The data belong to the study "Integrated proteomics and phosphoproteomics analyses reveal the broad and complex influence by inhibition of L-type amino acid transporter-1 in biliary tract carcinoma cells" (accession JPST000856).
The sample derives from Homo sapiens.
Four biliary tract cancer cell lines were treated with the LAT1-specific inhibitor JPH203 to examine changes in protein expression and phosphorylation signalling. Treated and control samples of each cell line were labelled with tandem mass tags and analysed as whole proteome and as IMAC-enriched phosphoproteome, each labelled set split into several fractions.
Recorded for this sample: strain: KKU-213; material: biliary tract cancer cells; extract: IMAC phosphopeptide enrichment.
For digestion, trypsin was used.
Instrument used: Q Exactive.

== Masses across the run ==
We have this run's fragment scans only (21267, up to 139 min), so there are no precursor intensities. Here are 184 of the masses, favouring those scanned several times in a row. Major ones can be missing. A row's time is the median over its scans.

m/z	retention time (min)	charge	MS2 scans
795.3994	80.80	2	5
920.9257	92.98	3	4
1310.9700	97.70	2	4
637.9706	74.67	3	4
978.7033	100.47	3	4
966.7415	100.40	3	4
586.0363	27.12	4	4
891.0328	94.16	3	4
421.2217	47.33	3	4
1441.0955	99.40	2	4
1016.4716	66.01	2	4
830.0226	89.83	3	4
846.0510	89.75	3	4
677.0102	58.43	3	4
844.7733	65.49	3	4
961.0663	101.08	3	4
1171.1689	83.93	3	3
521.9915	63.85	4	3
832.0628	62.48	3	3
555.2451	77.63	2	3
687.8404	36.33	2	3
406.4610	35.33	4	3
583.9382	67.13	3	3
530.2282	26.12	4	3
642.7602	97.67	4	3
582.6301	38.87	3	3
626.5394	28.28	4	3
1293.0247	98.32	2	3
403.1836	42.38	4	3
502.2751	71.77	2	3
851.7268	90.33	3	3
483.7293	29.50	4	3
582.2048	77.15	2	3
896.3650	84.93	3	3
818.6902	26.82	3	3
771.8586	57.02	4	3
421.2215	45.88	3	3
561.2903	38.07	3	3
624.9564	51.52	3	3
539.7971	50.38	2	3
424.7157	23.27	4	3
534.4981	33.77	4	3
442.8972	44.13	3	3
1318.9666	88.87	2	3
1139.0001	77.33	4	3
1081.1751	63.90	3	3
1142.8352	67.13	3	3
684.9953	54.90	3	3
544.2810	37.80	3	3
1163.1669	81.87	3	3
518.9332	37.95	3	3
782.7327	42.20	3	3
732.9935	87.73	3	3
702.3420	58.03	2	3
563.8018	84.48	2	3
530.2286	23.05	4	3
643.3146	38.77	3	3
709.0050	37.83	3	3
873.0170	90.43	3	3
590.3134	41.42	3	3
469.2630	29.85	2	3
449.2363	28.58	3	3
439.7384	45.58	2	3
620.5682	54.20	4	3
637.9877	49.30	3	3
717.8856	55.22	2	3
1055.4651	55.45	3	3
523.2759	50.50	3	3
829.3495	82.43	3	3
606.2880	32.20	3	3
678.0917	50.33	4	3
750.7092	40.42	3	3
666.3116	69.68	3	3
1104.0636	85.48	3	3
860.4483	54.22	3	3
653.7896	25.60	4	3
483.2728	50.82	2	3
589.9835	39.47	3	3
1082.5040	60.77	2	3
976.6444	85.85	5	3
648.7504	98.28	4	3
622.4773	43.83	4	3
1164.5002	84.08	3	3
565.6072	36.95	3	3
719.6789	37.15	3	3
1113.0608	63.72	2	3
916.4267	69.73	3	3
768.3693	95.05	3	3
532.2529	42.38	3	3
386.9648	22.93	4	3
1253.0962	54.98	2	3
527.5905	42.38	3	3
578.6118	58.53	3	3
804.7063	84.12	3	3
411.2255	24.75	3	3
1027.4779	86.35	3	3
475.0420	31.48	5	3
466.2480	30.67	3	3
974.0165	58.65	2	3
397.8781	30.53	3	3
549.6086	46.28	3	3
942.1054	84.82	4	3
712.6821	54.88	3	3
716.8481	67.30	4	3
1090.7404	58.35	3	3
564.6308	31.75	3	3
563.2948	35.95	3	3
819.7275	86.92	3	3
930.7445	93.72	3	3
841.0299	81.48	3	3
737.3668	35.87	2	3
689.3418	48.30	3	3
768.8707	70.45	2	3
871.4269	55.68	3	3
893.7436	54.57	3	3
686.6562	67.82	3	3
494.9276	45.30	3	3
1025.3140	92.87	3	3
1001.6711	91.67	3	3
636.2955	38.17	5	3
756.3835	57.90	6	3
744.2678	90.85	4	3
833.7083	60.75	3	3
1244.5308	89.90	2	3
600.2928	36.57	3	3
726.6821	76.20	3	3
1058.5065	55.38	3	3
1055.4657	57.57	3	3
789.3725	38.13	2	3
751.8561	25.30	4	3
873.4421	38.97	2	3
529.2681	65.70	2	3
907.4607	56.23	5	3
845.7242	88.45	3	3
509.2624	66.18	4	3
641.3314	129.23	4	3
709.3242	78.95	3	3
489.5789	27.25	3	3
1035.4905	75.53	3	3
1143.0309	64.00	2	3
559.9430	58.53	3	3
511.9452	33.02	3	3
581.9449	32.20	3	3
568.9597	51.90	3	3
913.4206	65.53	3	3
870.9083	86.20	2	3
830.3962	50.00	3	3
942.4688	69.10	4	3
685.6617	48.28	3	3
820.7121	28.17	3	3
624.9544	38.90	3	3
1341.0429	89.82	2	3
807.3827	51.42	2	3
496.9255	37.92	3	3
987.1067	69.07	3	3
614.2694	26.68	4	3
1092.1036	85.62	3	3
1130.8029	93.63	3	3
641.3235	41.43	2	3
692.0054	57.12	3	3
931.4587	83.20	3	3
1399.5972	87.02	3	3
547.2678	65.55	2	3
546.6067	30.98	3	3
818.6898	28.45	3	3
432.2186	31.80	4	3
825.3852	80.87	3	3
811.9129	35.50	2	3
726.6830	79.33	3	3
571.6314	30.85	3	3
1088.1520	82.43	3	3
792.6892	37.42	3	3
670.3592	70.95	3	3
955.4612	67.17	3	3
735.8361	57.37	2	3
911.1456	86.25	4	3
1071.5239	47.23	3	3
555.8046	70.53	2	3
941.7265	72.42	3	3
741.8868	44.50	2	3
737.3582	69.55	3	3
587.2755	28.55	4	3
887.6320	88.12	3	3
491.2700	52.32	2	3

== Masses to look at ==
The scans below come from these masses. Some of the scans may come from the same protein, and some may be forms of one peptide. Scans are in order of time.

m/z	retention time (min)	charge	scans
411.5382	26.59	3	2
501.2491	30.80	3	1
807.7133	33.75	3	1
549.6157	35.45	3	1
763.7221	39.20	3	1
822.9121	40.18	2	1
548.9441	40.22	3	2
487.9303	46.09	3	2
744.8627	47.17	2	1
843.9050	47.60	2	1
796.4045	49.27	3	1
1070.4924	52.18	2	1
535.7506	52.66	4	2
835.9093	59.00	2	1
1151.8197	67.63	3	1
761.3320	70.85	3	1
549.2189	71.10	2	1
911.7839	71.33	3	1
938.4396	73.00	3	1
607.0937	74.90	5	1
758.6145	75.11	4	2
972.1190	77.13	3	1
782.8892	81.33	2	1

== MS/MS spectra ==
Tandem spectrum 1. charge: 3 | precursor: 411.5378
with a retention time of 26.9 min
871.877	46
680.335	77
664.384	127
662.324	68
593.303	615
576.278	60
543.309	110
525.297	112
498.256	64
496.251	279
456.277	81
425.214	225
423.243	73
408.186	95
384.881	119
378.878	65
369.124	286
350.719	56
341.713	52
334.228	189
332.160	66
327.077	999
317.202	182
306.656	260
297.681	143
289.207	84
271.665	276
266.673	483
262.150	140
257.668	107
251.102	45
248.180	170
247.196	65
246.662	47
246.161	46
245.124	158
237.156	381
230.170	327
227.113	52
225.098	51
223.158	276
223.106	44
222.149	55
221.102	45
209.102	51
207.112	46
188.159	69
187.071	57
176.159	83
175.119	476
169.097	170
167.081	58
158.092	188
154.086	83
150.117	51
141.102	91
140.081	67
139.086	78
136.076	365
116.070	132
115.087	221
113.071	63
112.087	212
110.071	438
Top candidate: [TMT6plex]-SRS[Phospho]PAYSR (0.99)
From: Cyclin-dependent kinase 12 (CDK12, Q9NYV4)
Fragment ions: 112.087 is imm(R-NH3); 136.076 is imm(Y); 158.092 is y1-NH3; 175.119 is y1; 230.170 is intact tag; 237.156 is b2^2; 245.124 is y2-NH3; 262.150 is y2; 271.665 is b3-H3PO4^2; 289.207 is a1; 317.202 is b1; 332.160 is internal PAY; 378.878 is prec-H3PO4^3; 408.186 is y3-NH3; 425.214 is y3; 456.277 is b2-NH3; 496.251 is y4; 576.278 is y5-NH3; 593.303 is y5; 662.324 is y6-H3PO4

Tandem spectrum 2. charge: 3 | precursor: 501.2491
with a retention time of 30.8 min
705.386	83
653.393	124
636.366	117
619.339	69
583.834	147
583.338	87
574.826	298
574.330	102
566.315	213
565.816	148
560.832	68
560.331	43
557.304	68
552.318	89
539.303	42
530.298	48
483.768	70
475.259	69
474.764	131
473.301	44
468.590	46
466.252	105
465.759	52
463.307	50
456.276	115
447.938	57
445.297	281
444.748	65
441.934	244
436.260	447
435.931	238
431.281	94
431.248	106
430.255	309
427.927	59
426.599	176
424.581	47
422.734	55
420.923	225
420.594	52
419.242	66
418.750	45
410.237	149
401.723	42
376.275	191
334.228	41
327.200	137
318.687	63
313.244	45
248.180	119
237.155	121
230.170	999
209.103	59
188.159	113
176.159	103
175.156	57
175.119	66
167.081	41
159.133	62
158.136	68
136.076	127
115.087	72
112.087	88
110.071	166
Top candidate: [TMT6plex]-SRYS[Phospho]RS[Phospho]K[TMT6plex] (0.98)
From: Serine/arginine-rich splicing factor 2 (SRSF2, Q01130)
Fragment ions: 112.087 is imm(R-NH3); 136.076 is imm(Y); 230.170 is intact tag; 237.155 is b2^2; 318.687 is b3^2; 376.275 is y1; 431.248 is b5-H3PO4^2; 445.297 is y2-H3PO4; 456.276 is b2-NH3; 468.590 is prec-H3PO4^3; 473.301 is b2; 619.339 is b3-NH3; 636.366 is b3; 705.386 is b4-H3PO4

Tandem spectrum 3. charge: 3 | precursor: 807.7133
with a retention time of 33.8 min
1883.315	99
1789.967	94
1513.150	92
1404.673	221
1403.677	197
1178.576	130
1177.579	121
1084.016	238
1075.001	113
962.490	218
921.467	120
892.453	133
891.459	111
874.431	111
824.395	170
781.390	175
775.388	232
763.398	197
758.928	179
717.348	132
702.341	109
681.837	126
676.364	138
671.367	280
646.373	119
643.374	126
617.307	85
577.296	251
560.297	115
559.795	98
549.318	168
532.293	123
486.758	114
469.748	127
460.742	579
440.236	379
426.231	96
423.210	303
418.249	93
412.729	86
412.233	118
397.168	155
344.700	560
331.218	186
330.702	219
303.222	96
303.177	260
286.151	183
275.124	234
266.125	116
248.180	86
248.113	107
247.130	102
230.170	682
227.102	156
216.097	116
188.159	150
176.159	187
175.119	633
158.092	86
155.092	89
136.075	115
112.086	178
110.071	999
Top candidate: [TMT6plex]-TSNRYS[Phospho]PESQAQSVHHQR (0.99)
From: Nuclear receptor corepressor 1 (NCOR1, O75376)
Fragment ions: 110.071 is imm(H); 112.086 is imm(R-NH3); 136.075 is imm(Y); 158.092 is y1-NH3; 175.119 is y1; 216.097 is internal SQ; 227.102 is internal PE; 230.170 is intact tag; 247.130 is internal HH-CO; 266.125 is internal HQ; 275.124 is internal HH; 286.151 is y2-NH3; 303.177 is y2; 303.222 is a1; 331.218 is b1; 344.700 is b4^2; 418.249 is b2; 423.210 is y3-NH3; 426.231 is b5^2; 440.236 is y3; 460.742 is b6-H3PO4^2; 532.293 is b3; 577.296 is y4; 617.307 is b9-H3PO4^2; 671.367 is b4-NH3; 676.364 is y5; 702.341 is y12^2; 763.398 is y6; 824.395 is b13-H3PO4^2; 874.431 is y7-NH3; 891.459 is y7; 962.490 is y8; 1177.579 is y10; 1178.576 is y10 isotope; 1403.677 is y12; 1404.673 is y12 isotope

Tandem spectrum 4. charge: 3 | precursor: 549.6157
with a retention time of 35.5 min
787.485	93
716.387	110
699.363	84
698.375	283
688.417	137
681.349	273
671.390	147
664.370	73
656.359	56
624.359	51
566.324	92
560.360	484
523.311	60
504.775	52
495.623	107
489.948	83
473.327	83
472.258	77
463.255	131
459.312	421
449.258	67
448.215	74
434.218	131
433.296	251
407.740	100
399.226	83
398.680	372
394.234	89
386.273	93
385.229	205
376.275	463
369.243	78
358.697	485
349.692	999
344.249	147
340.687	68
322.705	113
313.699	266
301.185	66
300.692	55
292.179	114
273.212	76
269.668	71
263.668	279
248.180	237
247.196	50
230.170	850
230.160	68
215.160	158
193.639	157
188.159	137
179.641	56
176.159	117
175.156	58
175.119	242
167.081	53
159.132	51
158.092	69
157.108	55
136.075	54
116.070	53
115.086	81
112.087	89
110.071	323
Top candidate: [TMT6plex]-RAS[Phospho]GDVQTM[Oxidation]K[TMT6plex] (0.99)
From: DENN domain-containing protein 4C (DENND4C, Q5VZ89)
Fragment ions: 112.087 is imm(R-NH3); 193.639 is b1^2; 230.170 is intact tag; 263.668 is b3-H3PO4^2; 292.179 is b4-H3PO4^2; 349.692 is b5-H3PO4^2; 376.275 is y1; 386.273 is b1; 398.680 is b5^2; 399.226 is b6-H3PO4^2; 448.215 is b6^2; 459.312 is y2-CH4SO; 463.255 is b7-H3PO4^2; 523.311 is y2; 560.360 is y3-CH4SO; 624.359 is y3; 688.417 is y4-CH4SO; 698.375 is b5-H3PO4; 787.485 is y5-CH4SO

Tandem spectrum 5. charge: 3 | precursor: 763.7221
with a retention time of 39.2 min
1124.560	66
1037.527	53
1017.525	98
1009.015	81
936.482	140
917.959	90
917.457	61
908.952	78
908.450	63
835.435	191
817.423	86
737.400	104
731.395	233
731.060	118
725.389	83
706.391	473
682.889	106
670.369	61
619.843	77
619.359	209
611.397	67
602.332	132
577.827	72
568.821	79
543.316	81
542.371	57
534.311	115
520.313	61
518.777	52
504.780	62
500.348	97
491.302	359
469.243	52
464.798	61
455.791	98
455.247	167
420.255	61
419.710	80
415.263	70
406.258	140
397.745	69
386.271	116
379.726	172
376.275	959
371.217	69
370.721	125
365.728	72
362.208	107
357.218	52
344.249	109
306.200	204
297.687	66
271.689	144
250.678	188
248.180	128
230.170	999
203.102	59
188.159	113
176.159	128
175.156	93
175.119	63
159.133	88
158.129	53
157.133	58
Top candidate: [TMT6plex]-RRS[Phospho]EVVESTTESQDK[TMT6plex] (0.99)
From: Telomere-associated protein RIF1 (RIF1, Q5UIP0)
Fragment ions: 203.102 is internal TT; 230.170 is intact tag; 271.689 is b2^2; 306.200 is b3-H3PO4^2; 370.721 is b4-H3PO4^2; 376.275 is y1; 386.271 is b1; 419.710 is b4^2; 420.255 is b5-H3PO4^2; 469.243 is b5^2; 491.302 is y2; 518.777 is b6^2; 534.311 is b7-H3PO4^2; 542.371 is b2; 577.827 is b8-H3PO4^2; 602.332 is y3-NH3; 611.397 is b3-H3PO4; 619.359 is y3; 706.391 is y4; 731.060 is prec-H3PO4^3; 731.395 is prec-H3PO4^3 isotope; 817.423 is y5-H2O; 835.435 is y5; 908.450 is b14-H3PO4^2; 908.952 is b14-H3PO4^2 isotope; 936.482 is y6; 1037.527 is y7; 1124.560 is y8

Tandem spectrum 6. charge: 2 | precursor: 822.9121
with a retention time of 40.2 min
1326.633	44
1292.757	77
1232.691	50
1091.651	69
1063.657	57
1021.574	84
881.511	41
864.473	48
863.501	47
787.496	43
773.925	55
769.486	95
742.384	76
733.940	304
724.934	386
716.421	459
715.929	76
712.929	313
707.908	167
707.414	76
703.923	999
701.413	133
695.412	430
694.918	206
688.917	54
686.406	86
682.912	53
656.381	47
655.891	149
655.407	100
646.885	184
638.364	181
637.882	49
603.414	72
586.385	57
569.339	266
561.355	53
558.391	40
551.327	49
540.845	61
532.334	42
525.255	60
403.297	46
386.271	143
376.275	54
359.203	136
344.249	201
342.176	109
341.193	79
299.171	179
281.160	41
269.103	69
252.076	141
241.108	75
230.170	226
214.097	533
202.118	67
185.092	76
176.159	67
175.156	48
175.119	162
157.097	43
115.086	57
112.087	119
Top candidate: [TMT6plex]-RSLS[Phospho]RS[Phospho]PLPSR (0.85); or [TMT6plex]-RS[Phospho]LSRS[Phospho]PLPSR (0.10)
Too few site-determining ions to place the modification firmly.
From: Cyclin-dependent kinase 12 (CDK12, Q9NYV4)
Fragment ions under the best match: 112.087 is imm(R-NH3); 175.119 is y1; 230.170 is intact tag; 341.193 is y3-H2O; 342.176 is y3-NH3; 359.203 is y3; 386.271 is b1; 551.327 is y5-H2O; 558.391 is a3; 569.339 is y5; 586.385 is b3; 638.364 is y6-H3PO4; 655.407 is b4-H3PO4; 773.925 is prec-H3PO4^2

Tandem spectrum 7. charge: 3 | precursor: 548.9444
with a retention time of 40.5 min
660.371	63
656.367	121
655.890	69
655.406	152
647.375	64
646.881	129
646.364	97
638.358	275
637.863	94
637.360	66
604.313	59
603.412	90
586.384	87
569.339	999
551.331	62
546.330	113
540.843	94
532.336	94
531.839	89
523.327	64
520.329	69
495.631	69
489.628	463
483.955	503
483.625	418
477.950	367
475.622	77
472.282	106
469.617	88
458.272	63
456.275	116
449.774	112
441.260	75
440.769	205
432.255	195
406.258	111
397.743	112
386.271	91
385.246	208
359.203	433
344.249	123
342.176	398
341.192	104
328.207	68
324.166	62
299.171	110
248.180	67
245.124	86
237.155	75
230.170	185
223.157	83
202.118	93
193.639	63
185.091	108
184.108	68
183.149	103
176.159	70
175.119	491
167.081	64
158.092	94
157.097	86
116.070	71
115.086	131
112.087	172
The same neutral mass as scan 6, in a different charge state and at about the same time. The peaks in common include scan 6's b1, b3, y1, y3 and y5.
Top candidate: [TMT6plex]-RSLS[Phospho]RS[Phospho]PLPSR (0.95)
From: Cyclin-dependent kinase 12 (CDK12, Q9NYV4)
Fragment ions: 112.087 is imm(R-NH3); 157.097 is internal PS-CO; 158.092 is y1-NH3; 167.081 is internal PS-H2O; 175.119 is y1; 185.091 is internal PS; 193.639 is b1^2; 230.170 is intact tag; 237.155 is b2^2; 245.124 is y2-NH3; 328.207 is b4-H3PO4^2; 341.192 is y3-H2O; 342.176 is y3-NH3; 359.203 is y3; 386.271 is b1; 406.258 is b5-H3PO4^2; 456.275 is b2-NH3; 472.282 is y4; 551.331 is y5-H2O; 569.339 is y5; 586.384 is b3; 638.358 is y6-H3PO4; 655.406 is b4-H3PO4

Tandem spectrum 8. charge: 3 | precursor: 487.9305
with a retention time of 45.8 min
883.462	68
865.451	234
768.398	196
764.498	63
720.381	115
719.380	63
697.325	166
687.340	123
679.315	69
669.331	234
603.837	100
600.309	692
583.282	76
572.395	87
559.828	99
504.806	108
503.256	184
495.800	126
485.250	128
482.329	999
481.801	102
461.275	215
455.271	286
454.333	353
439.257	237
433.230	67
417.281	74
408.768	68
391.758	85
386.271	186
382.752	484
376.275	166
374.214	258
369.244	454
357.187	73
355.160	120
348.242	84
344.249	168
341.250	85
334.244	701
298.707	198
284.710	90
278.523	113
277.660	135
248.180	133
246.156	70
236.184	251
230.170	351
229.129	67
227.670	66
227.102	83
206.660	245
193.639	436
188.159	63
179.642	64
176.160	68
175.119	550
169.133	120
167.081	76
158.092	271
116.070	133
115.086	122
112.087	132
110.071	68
Top candidate: [TMT6plex]-RIPVS[Phospho]PEQAR (0.99)
From: Actin-related protein 8 (ACTR8, Q9H981)
Fragment ions: 112.087 is imm(R-NH3); 158.092 is y1-NH3; 175.119 is y1; 193.639 is b1^2; 227.102 is internal PE; 229.129 is y2-NH3; 230.170 is intact tag; 246.156 is y2; 298.707 is b3^2; 348.242 is b4^2; 355.160 is internal PEQ; 357.187 is y3-NH3; 374.214 is y3; 382.752 is b5-H3PO4^2; 386.271 is b1; 433.230 is y8-H3PO4^2; 455.271 is prec-H3PO4^3; 482.329 is b2-NH3; 485.250 is y4-H2O; 495.800 is b7-H3PO4^2; 503.256 is y4; 559.828 is b8-H3PO4^2; 583.282 is y5-NH3; 600.309 is y5; 669.331 is y6-H3PO4; 764.498 is b5-H3PO4; 768.398 is y7-H3PO4; 865.451 is y8-H3PO4

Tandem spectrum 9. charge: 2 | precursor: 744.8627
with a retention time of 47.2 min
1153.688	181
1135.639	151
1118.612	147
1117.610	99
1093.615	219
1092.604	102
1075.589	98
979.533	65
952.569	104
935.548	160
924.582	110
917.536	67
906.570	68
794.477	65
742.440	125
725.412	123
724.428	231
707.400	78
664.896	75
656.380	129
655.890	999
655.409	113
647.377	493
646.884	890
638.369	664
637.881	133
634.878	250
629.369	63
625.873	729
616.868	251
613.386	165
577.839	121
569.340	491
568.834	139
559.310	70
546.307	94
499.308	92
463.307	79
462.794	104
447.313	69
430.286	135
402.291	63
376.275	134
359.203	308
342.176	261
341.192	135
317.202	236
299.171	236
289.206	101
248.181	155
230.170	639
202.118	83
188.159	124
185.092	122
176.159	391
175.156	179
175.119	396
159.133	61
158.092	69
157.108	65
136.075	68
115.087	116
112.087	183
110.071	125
Relative to scan 6, the neutral mass is about 156.10 Da lighter. Recurring here: scan 6's y1, y3 and y5. Shifted by that mass: scan 6's b3 to 430.286 (b2 here).
Top candidate: [TMT6plex]-SLS[Phospho]RS[Phospho]PLPSR (0.95)
From: Cyclin-dependent kinase 12 (CDK12, Q9NYV4)
Fragment ions: 112.087 is imm(R-NH3); 157.108 is y1-H2O; 158.092 is y1-NH3; 175.119 is y1; 230.170 is intact tag; 289.206 is a1; 317.202 is b1; 341.192 is y3-H2O; 342.176 is y3-NH3; 359.203 is y3; 402.291 is a2; 430.286 is b2; 499.308 is b3-H3PO4; 569.340 is y5; 655.409 is b4-H3PO4

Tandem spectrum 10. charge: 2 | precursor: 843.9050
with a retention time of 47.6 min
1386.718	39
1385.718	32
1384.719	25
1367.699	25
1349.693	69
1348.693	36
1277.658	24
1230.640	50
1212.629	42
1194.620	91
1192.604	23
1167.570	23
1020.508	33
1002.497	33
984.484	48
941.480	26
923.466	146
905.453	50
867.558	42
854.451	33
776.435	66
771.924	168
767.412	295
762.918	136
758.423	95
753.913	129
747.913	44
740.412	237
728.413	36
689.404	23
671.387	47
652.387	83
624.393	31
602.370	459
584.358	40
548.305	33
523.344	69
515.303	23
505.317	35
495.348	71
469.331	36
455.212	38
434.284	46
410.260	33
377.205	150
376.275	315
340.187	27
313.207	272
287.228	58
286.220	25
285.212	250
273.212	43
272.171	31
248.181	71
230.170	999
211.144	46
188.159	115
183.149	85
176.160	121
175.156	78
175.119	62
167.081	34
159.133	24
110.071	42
Top candidate: [TMT6plex]-M[Oxidation]PIEDSS[Phospho]PEK[TMT6plex] (0.50); or [TMT6plex]-M[Oxidation]PIEDS[Phospho]SPEK[TMT6plex] (0.50)
Too few site-determining ions to place the modification firmly.
From: Nuclear receptor corepressor 1 (NCOR1, O75376)
Fragment ions under the best match: 230.170 is intact tag; 340.187 is internal PIE; 376.275 is y1; 377.205 is b1; 410.260 is b2-CH4SO; 455.212 is internal PIED; 505.317 is y2; 523.344 is b3-CH4SO; 584.358 is y3-H2O; 602.370 is y3; 652.387 is b4-CH4SO; 671.387 is y4-H3PO4; 758.423 is y5-H3PO4; 767.412 is b5-CH4SO; 854.451 is b6-CH4SO; 1002.497 is y7-H3PO4; 1212.629 is y9-H3PO4

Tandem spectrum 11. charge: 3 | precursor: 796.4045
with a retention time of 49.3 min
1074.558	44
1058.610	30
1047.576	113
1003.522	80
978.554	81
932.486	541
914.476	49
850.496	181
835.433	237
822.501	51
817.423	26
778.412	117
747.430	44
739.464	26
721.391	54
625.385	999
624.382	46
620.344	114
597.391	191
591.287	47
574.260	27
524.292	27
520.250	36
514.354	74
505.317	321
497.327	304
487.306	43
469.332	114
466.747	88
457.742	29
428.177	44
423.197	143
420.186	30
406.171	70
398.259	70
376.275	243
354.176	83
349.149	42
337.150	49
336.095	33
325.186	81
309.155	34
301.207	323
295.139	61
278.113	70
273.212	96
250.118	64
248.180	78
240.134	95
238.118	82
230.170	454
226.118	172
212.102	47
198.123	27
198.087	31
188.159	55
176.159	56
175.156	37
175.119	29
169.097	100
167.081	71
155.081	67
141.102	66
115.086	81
Top candidate: [TMT6plex]-APVQPQQS[Phospho]PAAAPGGTDEK[TMT6plex] (0.99)
From: 26S proteasome non-ATPase regulatory subunit 2 (PSMD2, Q13200)
Fragment ions: 141.102 is internal PA-CO; 155.081 is internal PG; 169.097 is internal PA; 198.123 is internal QP-CO; 212.102 is internal PGG; 226.118 is internal QP; 230.170 is intact tag; 240.134 is internal PAA; 273.212 is a1; 301.207 is b1; 325.186 is internal PVQ; 336.095 is internal S[Phospho]PA; 354.176 is internal QPQ; 376.275 is y1; 398.259 is b2; 428.177 is internal PGGTD; 457.742 is y7-H2O^2; 466.747 is y7^2; 469.332 is a3; 487.306 is y2-H2O; 497.327 is b3; 505.317 is y2; 597.391 is a4; 620.344 is y3; 625.385 is b4; 721.391 is y4; 778.412 is y5; 817.423 is y6-H2O; 822.501 is a6; 835.433 is y6; 850.496 is b6; 914.476 is y7-H2O; 932.486 is y7; 978.554 is b7; 1003.522 is y8; 1047.576 is b8-H3PO4; 1074.558 is y9

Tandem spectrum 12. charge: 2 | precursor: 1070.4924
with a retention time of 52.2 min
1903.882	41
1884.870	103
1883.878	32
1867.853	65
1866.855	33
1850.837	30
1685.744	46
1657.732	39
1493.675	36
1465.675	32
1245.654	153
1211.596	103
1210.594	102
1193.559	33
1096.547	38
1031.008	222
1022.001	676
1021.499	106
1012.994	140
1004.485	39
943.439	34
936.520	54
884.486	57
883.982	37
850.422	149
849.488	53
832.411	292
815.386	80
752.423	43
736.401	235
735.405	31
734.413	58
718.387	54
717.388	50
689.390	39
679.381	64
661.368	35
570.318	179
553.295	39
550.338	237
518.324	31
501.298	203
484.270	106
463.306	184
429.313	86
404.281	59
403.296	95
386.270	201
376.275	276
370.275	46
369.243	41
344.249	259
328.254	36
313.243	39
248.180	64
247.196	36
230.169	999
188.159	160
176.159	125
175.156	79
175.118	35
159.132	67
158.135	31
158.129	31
Top candidate: [TMT6plex]-RDS[Phospho]FDNC[Carbamidomethyl]SLGESSK[TMT6plex] (0.99)
From: Telomere-associated protein RIF1 (RIF1, Q5UIP0)
Fragment ions: 230.169 is intact tag; 376.275 is y1; 386.270 is b1; 463.306 is y2; 484.270 is b2-NH3; 501.298 is b2; 550.338 is y3; 570.318 is b3-H3PO4; 661.368 is y4-H2O; 679.381 is y4; 717.388 is b4-H3PO4; 718.387 is y5-H2O; 736.401 is y5; 832.411 is b5-H3PO4; 849.488 is y6; 936.520 is y7; 1021.499 is prec-H3PO4^2; 1096.547 is y8; 1193.559 is y9-NH3; 1210.594 is y9; 1211.596 is y9 isotope

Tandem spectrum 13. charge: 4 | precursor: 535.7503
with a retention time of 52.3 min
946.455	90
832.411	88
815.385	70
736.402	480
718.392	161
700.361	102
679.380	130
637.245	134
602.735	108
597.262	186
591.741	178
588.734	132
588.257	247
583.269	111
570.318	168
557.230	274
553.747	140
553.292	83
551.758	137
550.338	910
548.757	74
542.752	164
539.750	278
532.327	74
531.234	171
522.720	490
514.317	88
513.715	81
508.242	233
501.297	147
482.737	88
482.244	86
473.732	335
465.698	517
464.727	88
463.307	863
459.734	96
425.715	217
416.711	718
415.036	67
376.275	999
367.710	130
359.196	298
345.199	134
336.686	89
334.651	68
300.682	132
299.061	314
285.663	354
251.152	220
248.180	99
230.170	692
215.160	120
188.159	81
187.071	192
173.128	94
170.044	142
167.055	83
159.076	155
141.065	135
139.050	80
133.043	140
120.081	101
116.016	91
The same neutral mass as scan 12, at another charge and at about the same time. Shared peaks include that scan's b2, y1, y2, y3, y4 and y5.
Top candidate: [TMT6plex]-RDS[Phospho]FDNC[Carbamidomethyl]SLGESSK[TMT6plex] (0.99)
From: Telomere-associated protein RIF1 (RIF1, Q5UIP0)
Fragment ions: 120.081 is imm(F); 133.043 is imm(C(cam)); 159.076 is internal GE-CO; 187.071 is internal GE; 230.170 is intact tag; 251.152 is b2^2; 285.663 is b3-H3PO4^2; 334.651 is b3^2; 359.196 is b4-H3PO4^2; 376.275 is y1; 416.711 is b5-H3PO4^2; 463.307 is y2; 465.698 is b5^2; 473.732 is b6-H3PO4^2; 501.297 is b2; 513.715 is b6-H2O^2; 522.720 is b6^2; 532.327 is y3-H2O; 550.338 is y3; 553.747 is b7-H3PO4^2; 570.318 is b3-H3PO4; 597.262 is b8-H3PO4^2; 602.735 is b7^2; 637.245 is b8-H2O^2; 679.380 is y4; 718.392 is y5-H2O; 736.402 is y5; 832.411 is b5-H3PO4; 946.455 is b6-H3PO4

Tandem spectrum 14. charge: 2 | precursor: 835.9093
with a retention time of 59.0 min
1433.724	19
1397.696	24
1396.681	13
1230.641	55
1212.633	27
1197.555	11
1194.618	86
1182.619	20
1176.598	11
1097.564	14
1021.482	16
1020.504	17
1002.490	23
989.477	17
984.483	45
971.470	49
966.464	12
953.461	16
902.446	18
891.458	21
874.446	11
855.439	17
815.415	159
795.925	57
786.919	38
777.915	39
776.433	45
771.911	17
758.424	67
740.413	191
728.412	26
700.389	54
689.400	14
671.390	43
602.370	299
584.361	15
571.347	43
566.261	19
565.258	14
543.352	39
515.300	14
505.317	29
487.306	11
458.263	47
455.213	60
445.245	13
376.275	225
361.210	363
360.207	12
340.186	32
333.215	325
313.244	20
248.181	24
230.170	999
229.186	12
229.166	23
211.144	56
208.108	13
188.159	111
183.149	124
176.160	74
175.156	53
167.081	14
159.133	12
Top candidate: [TMT6plex]-MPIEDSS[Phospho]PEK[TMT6plex] (0.95)
From: Nuclear receptor corepressor 1 (NCOR1, O75376)
Fragment ions: 183.149 is internal PI-CO; 211.144 is internal PI; 230.170 is intact tag; 333.215 is a1; 340.186 is internal PIE; 361.210 is b1; 376.275 is y1; 455.213 is internal PIED; 458.263 is b2; 487.306 is y2-H2O; 505.317 is y2; 543.352 is a3; 571.347 is b3; 584.361 is y3-H2O; 602.370 is y3; 671.390 is y4-H3PO4; 700.389 is b4; 758.424 is y5-H3PO4; 786.919 is prec-H3PO4^2; 815.415 is b5; 902.446 is b6; 971.470 is b7-H3PO4; 1002.490 is y7-H3PO4; 1197.555 is b9-H3PO4; 1212.633 is y9-H3PO4

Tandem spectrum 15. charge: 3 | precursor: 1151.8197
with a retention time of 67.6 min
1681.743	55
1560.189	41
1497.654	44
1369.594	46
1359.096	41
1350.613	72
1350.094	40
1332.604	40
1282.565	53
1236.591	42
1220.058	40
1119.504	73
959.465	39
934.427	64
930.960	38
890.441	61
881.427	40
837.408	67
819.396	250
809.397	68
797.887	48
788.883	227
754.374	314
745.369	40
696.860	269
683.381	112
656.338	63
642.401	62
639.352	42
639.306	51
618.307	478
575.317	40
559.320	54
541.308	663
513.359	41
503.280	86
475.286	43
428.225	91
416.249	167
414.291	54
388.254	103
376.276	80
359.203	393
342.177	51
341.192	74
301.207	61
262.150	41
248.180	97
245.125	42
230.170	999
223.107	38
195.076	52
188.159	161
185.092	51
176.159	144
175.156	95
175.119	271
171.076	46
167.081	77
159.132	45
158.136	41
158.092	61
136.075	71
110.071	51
Top candidate: [TMT6plex]-WSDSSK[TMT6plex]QDDS[Phospho]PSGASYGQDYDLS[Phospho]PSR (0.99)
From: Cyclin-dependent kinase 12 (CDK12, Q9NYV4)
Fragment ions: 136.075 is imm(Y); 158.092 is y1-NH3; 167.081 is internal PS-H2O; 175.119 is y1; 185.092 is internal PS; 230.170 is intact tag; 245.125 is y2-NH3; 262.150 is y2; 341.192 is y3-H2O; 342.177 is y3-NH3; 359.203 is y3; 388.254 is a1; 416.249 is b1; 428.225 is y4-H3PO4; 475.286 is a2; 503.280 is b2; 541.308 is y5-H3PO4; 575.317 is b6^2; 618.307 is b3; 639.352 is b7^2; 656.338 is y6-H3PO4; 696.860 is b8^2; 745.369 is b9-H2O^2; 754.374 is b9^2; 788.883 is b10-H3PO4^2; 819.396 is y7-H3PO4; 837.408 is b11-H3PO4^2; 934.427 is y8-H3PO4; 1119.504 is y10-H3PO4; 1220.058 is b19-H3PO4^2; 1282.565 is y11-H3PO4; 1359.096 is b21-H3PO4^2; 1369.594 is y12-H3PO4; 1497.654 is y14-H3PO4; 1681.743 is y16-H3PO4

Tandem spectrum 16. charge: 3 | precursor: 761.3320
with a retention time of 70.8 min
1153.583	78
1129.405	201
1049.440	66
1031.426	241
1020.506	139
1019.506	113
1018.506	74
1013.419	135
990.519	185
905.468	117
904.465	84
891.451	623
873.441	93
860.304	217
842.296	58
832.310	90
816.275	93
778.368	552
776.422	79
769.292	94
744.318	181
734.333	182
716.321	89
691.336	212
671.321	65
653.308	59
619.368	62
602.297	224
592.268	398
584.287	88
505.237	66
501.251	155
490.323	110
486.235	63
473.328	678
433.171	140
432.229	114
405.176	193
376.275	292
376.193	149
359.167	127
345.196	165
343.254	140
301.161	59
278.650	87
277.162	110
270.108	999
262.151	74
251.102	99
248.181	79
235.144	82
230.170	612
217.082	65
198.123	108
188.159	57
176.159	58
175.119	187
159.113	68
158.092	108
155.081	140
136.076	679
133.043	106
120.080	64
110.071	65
Top candidate: [TMT6plex]-DSS[Phospho]TC[Carbamidomethyl]PGDYVLSVSENSR (0.90); or [TMT6plex]-DSST[Phospho]C[Carbamidomethyl]PGDYVLSVSENSR (0.10)
Too few site-determining ions to place the modification firmly.
From: Crk-like protein (CRKL, P46109)
Fragment ions under the best match: 133.043 is imm(C(cam)); 136.076 is imm(Y); 155.081 is internal PG; 158.092 is y1-NH3; 175.119 is y1; 217.082 is internal SE; 230.170 is intact tag; 262.151 is y2; 270.108 is internal PGD; 345.196 is b1; 359.167 is y3-NH3; 376.193 is y3; 432.229 is b2; 433.171 is internal PGDY; 501.251 is b3-H3PO4; 505.237 is y4; 592.268 is y5; 602.297 is b4-H3PO4; 691.336 is y6; 778.368 is y7; 832.310 is a5; 842.296 is b5-H2O; 860.304 is b5; 873.441 is y8-H2O; 891.451 is y8; 990.519 is y9; 1031.426 is b8-H3PO4; 1129.405 is b8; 1153.583 is y10

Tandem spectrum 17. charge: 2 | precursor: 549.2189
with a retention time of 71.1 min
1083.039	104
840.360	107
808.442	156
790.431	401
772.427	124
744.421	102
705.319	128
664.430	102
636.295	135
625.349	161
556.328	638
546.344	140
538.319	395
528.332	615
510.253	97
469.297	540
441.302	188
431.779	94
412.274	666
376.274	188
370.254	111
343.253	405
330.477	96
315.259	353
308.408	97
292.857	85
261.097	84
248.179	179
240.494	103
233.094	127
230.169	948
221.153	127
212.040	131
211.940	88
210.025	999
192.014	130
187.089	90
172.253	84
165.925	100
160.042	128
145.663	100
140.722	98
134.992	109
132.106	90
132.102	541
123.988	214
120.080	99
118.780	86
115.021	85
Top candidate: no reliable match

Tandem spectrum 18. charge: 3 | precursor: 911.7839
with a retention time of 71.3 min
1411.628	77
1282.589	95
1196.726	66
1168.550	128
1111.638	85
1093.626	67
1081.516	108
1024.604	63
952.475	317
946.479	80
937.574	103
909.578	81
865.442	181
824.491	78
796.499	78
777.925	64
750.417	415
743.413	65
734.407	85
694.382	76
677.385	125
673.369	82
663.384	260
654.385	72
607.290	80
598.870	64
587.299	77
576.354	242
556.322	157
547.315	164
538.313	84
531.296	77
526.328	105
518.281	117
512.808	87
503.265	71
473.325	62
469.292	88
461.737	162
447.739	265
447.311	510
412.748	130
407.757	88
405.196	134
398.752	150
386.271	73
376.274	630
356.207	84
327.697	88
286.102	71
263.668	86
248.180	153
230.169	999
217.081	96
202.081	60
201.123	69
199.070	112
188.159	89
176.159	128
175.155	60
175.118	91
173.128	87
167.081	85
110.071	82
Top candidate: [TMT6plex]-RAS[Phospho]QGLLSSIENSESDSSEAK[TMT6plex] (0.99)
From: Telomere-associated protein RIF1 (RIF1, Q5UIP0)
Fragment ions: 173.128 is internal LS-CO; 199.070 is internal SE-H2O; 201.123 is internal LS; 202.081 is internal NS; 217.081 is internal SE; 230.169 is intact tag; 263.668 is b3-H3PO4^2; 327.697 is b4-H3PO4^2; 356.207 is b5-H3PO4^2; 376.274 is y1; 386.271 is b1; 405.196 is b5^2; 412.748 is b6-H3PO4^2; 447.311 is y2; 461.737 is b6^2; 469.292 is b7-H3PO4^2; 512.808 is b8-H3PO4^2; 518.281 is b7^2; 526.328 is b3-H3PO4; 556.322 is b9-H3PO4^2; 576.354 is y3; 654.385 is b4-H3PO4; 663.384 is y4; 677.385 is b11-H3PO4^2; 734.407 is b12-H3PO4^2; 750.417 is y5; 777.925 is b13-H3PO4^2; 824.491 is b6-H3PO4; 865.442 is y6; 937.574 is b7-H3PO4; 952.475 is y7; 1024.604 is b8-H3PO4; 1081.516 is y8; 1111.638 is b9-H3PO4; 1168.550 is y9; 1282.589 is y10; 1411.628 is y11

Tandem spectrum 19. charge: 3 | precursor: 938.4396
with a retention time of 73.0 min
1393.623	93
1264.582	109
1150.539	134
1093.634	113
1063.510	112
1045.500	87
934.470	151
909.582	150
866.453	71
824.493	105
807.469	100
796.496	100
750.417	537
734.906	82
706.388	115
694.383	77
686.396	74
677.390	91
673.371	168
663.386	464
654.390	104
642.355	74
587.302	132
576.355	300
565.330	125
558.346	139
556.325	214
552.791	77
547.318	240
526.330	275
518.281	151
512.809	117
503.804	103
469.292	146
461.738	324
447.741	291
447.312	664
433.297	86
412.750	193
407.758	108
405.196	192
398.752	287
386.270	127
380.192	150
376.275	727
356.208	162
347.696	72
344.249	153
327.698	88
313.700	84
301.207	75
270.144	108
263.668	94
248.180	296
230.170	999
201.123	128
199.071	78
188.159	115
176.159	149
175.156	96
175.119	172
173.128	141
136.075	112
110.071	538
Against scan 18, the neutral mass is about 79.97 Da heavier. Shared peaks include that scan's b5^2, b6^2, b7^2, y1, y2, y3, y4 and y5.
Top candidate: [TMT6plex]-RAS[Phospho]QGLLSSIENSES[Phospho]DSSEAK[TMT6plex] (0.90); or [TMT6plex]-RAS[Phospho]QGLLSSIENS[Phospho]ESDSSEAK[TMT6plex] (0.05)
Too few site-determining ions to place the modification firmly.
From: Telomere-associated protein RIF1 (RIF1, Q5UIP0)
Fragment ions under the best match: 173.128 is internal LS-CO; 201.123 is internal LS; 230.170 is intact tag; 263.668 is b3-H3PO4^2; 327.698 is b4-H3PO4^2; 356.208 is b5-H3PO4^2; 376.275 is y1; 386.270 is b1; 405.196 is b5^2; 412.750 is b6-H3PO4^2; 447.312 is y2; 461.738 is b6^2; 469.292 is b7-H3PO4^2; 512.809 is b8-H3PO4^2; 518.281 is b7^2; 526.330 is b3-H3PO4; 552.791 is b8-H2O^2; 556.325 is b9-H3PO4^2; 558.346 is y3-H2O; 576.355 is y3; 654.390 is b4-H3PO4; 663.386 is y4; 677.390 is b11-H3PO4^2; 750.417 is y5; 824.493 is b6-H3PO4; 934.470 is y7-H3PO4; 1063.510 is y8-H3PO4; 1150.539 is y9-H3PO4; 1264.582 is y10-H3PO4; 1393.623 is y11-H3PO4

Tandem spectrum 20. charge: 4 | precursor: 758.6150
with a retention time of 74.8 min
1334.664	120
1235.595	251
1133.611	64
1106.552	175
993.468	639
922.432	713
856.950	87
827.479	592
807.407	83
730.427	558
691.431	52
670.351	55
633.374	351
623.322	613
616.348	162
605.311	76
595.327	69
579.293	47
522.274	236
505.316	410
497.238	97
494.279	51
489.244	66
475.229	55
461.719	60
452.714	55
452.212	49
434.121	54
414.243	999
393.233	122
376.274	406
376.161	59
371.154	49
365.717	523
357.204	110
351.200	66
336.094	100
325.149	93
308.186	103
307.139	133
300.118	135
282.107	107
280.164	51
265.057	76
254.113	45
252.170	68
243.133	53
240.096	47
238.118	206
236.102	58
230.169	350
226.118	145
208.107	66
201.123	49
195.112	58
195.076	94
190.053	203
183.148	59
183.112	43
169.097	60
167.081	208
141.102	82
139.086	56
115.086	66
Top candidate: [TMT6plex]-YETPSDAIEVIS[Phospho]PASS[Phospho]PAPPQEK[TMT6plex] (0.60); or [TMT6plex]-YETPSDAIEVISPAS[Phospho]S[Phospho]PAPPQEK[TMT6plex] (0.20); or [TMT6plex]-YETPSDAIEVIS[Phospho]PAS[Phospho]SPAPPQEK[TMT6plex] (0.20)
Too few site-determining ions to place the modification firmly.
From: Nuclear receptor corepressor 1 (NCOR1, O75376)
Fragment ions under the best match: 141.102 is internal PA-CO; 169.097 is internal PA; 195.112 is internal PP; 226.118 is internal PQ; 230.169 is intact tag; 243.133 is internal IE; 265.057 is internal S[Phospho]P; 282.107 is internal PSD-H2O; 300.118 is internal PSD; 308.186 is y3-H2O^2; 336.094 is internal S[Phospho]PA; 357.204 is y4-NH3^2; 365.717 is y4^2; 371.154 is internal PSDA; 376.274 is y1; 393.233 is b1; 414.243 is y5^2; 452.212 is internal PPQE; 494.279 is a2; 505.316 is y2; 522.274 is b2; 595.327 is a3; 605.311 is b3-H2O; 616.348 is y3-NH3; 623.322 is b3; 633.374 is y3; 730.427 is y4; 807.407 is b5; 827.479 is y5; 922.432 is b6; 993.468 is b7; 1106.552 is b8; 1235.595 is b9; 1334.664 is b10

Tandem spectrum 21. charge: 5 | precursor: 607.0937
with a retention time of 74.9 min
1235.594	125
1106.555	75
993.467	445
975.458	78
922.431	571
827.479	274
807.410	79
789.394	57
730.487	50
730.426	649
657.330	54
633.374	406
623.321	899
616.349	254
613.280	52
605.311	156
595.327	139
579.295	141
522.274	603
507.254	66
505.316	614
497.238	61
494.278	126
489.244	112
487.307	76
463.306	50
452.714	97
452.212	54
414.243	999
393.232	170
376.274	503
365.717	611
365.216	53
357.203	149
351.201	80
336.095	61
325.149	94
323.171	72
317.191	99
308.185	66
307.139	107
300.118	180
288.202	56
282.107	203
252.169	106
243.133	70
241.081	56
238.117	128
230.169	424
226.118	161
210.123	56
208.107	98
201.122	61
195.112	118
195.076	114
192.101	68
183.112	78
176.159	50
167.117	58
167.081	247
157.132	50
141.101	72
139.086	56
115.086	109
Top candidate: [TMT6plex]-YETPSDAIEVIS[Phospho]PASS[Phospho]PAPPQEK[TMT6plex] (0.60); or [TMT6plex]-YETPSDAIEVIS[Phospho]PAS[Phospho]SPAPPQEK[TMT6plex] (0.20); or [TMT6plex]-YETPSDAIEVISPAS[Phospho]S[Phospho]PAPPQEK[TMT6plex] (0.15)
Too few site-determining ions to place the modification firmly.
From: Nuclear receptor corepressor 1 (NCOR1, O75376)
Fragment ions under the best match: 167.117 is internal PP-CO; 195.112 is internal PP; 226.118 is internal PQ; 230.169 is intact tag; 243.133 is internal IE; 282.107 is internal PSD-H2O; 300.118 is internal PSD; 308.185 is y3-H2O^2; 317.191 is y3^2; 323.171 is internal PPQ; 336.095 is internal S[Phospho]PA; 357.203 is y4-NH3^2; 365.717 is y4^2; 376.274 is y1; 393.232 is b1; 414.243 is y5^2; 452.212 is internal PPQE; 487.307 is y2-H2O; 494.278 is a2; 505.316 is y2; 522.274 is b2; 595.327 is a3; 605.311 is b3-H2O; 613.280 is internal PSDAIE; 616.349 is y3-NH3; 623.321 is b3; 633.374 is y3; 730.426 is y4; 789.394 is b5-H2O; 807.410 is b5; 827.479 is y5; 922.431 is b6; 975.458 is b7-H2O; 993.467 is b7; 1106.555 is b8; 1235.594 is b9

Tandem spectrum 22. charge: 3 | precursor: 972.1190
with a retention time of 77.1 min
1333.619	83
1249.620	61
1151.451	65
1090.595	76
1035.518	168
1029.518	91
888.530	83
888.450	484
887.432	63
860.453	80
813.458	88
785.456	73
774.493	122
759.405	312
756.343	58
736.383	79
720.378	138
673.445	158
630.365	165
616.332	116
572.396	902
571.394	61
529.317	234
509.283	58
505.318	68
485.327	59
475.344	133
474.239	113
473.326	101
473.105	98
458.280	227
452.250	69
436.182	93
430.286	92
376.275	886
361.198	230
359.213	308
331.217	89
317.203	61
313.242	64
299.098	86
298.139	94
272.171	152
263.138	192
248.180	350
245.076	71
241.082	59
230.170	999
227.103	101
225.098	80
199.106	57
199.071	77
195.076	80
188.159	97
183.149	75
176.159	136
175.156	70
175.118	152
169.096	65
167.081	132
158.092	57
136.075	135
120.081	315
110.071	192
Top candidate: [TMT6plex]-EVATEEFNS[Phospho]DIS[Phospho]LSDNTTPVK[TMT6plex] (0.90)
From: Telomere-associated protein RIF1 (RIF1, Q5UIP0)
Fragment ions: 120.081 is imm(F); 199.106 is internal TP; 230.170 is intact tag; 331.217 is a1; 359.213 is b1; 376.275 is y1; 430.286 is a2; 458.280 is b2; 475.344 is y2; 529.317 is b3; 572.396 is y3; 630.365 is b4; 673.445 is y4; 759.405 is b5; 774.493 is y5; 860.453 is a6; 888.450 is b6; 888.530 is y6; 1035.518 is b7; 1090.595 is y8; 1333.619 is b10-H3PO4

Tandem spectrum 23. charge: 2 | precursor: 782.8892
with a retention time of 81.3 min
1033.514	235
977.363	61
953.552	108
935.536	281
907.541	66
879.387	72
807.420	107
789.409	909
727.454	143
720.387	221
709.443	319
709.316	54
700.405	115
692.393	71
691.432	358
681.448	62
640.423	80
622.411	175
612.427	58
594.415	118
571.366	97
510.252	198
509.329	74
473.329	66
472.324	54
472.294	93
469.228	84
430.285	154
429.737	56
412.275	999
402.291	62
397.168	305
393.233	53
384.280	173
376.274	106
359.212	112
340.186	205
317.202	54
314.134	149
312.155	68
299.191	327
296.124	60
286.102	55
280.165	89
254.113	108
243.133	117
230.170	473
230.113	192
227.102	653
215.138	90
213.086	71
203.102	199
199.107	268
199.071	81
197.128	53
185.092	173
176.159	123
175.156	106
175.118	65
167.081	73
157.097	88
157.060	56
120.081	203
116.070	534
Top candidate: [TMT6plex]-S[Phospho]LPLSPELESSP (0.99)
From: Serine/threonine-protein kinase MRCK gamma (CDC42BPG, Q6DT37)
Fragment ions: 116.070 is y1; 185.092 is y2-H2O; 199.107 is internal PE-CO; 203.102 is y2; 215.138 is internal EL-CO; 227.102 is internal PE; 230.170 is intact tag; 243.133 is internal EL; 296.124 is internal SPE-H2O; 314.134 is internal SPE; 340.186 is internal PEL; 397.168 is b1; 412.275 is b2-H3PO4; 469.228 is internal PELE; 509.329 is b3-H3PO4; 510.252 is b2; 622.411 is b4-H3PO4; 692.393 is a4; 709.443 is b5-H3PO4; 720.387 is b4; 789.409 is b5-H2O; 807.420 is b5; 935.536 is b7-H3PO4; 1033.514 is b7

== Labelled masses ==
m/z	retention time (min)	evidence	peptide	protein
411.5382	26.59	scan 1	[TMT6plex]-SRS[Phospho]PAYSR	CDK12
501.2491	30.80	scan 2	[TMT6plex]-SRYS[Phospho]RS[Phospho]K[TMT6plex]	SRSF2
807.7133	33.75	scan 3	[TMT6plex]-TSNRYS[Phospho]PESQAQSVHHQR	NCOR1
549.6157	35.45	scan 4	[TMT6plex]-RAS[Phospho]GDVQTM[Oxidation]K[TMT6plex]	DENND4C
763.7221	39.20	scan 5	[TMT6plex]-RRS[Phospho]EVVESTTESQDK[TMT6plex]	RIF1
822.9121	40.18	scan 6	[TMT6plex]-RSLS[Phospho]RS[Phospho]PLPSR (site uncertain)	CDK12
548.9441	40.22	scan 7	[TMT6plex]-RSLS[Phospho]RS[Phospho]PLPSR	CDK12
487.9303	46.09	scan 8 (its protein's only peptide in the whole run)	[TMT6plex]-RIPVS[Phospho]PEQAR	ACTR8 (rests on one peptide)
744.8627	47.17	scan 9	[TMT6plex]-SLS[Phospho]RS[Phospho]PLPSR	CDK12
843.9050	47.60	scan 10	[TMT6plex]-M[Oxidation]PIEDSS[Phospho]PEK[TMT6plex] (site uncertain)	NCOR1
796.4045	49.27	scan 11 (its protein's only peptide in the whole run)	[TMT6plex]-APVQPQQS[Phospho]PAAAPGGTDEK[TMT6plex]	PSMD2 (rests on one peptide)
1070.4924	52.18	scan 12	[TMT6plex]-RDS[Phospho]FDNC[Carbamidomethyl]SLGESSK[TMT6plex]	RIF1
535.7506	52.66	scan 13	[TMT6plex]-RDS[Phospho]FDNC[Carbamidomethyl]SLGESSK[TMT6plex]	RIF1
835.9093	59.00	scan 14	[TMT6plex]-MPIEDSS[Phospho]PEK[TMT6plex]	NCOR1
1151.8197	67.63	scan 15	[TMT6plex]-WSDSSK[TMT6plex]QDDS[Phospho]PSGASYGQDYDLS[Phospho]PSR	CDK12
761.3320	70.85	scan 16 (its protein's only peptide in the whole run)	[TMT6plex]-DSS[Phospho]TC[Carbamidomethyl]PGDYVLSVSENSR (site uncertain)	CRKL (rests on one peptide)
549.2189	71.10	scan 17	no label	-
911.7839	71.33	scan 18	[TMT6plex]-RAS[Phospho]QGLLSSIENSESDSSEAK[TMT6plex]	RIF1
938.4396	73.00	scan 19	[TMT6plex]-RAS[Phospho]QGLLSSIENSES[Phospho]DSSEAK[TMT6plex] (site uncertain)	RIF1
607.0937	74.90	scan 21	[TMT6plex]-YETPSDAIEVIS[Phospho]PASS[Phospho]PAPPQEK[TMT6plex] (site uncertain)	NCOR1
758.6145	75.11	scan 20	[TMT6plex]-YETPSDAIEVIS[Phospho]PASS[Phospho]PAPPQEK[TMT6plex] (site uncertain)	NCOR1
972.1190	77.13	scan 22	[TMT6plex]-EVATEEFNS[Phospho]DIS[Phospho]LSDNTTPVK[TMT6plex]	RIF1
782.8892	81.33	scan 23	[TMT6plex]-S[Phospho]LPLSPELESSP	CDC42BPG

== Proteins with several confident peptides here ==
- Scans 1, 6, 7, 9 and 15: 4 peptides of Cyclin-dependent kinase 12 (CDK12, Q9NYV4). These scans cover residues 227-252, 340-350 and 357-364 of its 1490 residues.
- Scans 3, 10, 14, 20 and 21: 3 peptides of Nuclear receptor corepressor 1 (NCOR1, O75376). These scans cover residues 1190-1199, 1966-1988 and 2097-2114 of its 2440 residues.
- Scans 5, 12, 13, 18, 19 and 22: 4 peptides of Telomere-associated protein RIF1 (RIF1, Q5UIP0). These scans cover residues 1420-1434, 1540-1560, 1686-1699 and 1963-1983 of its 2472 residues.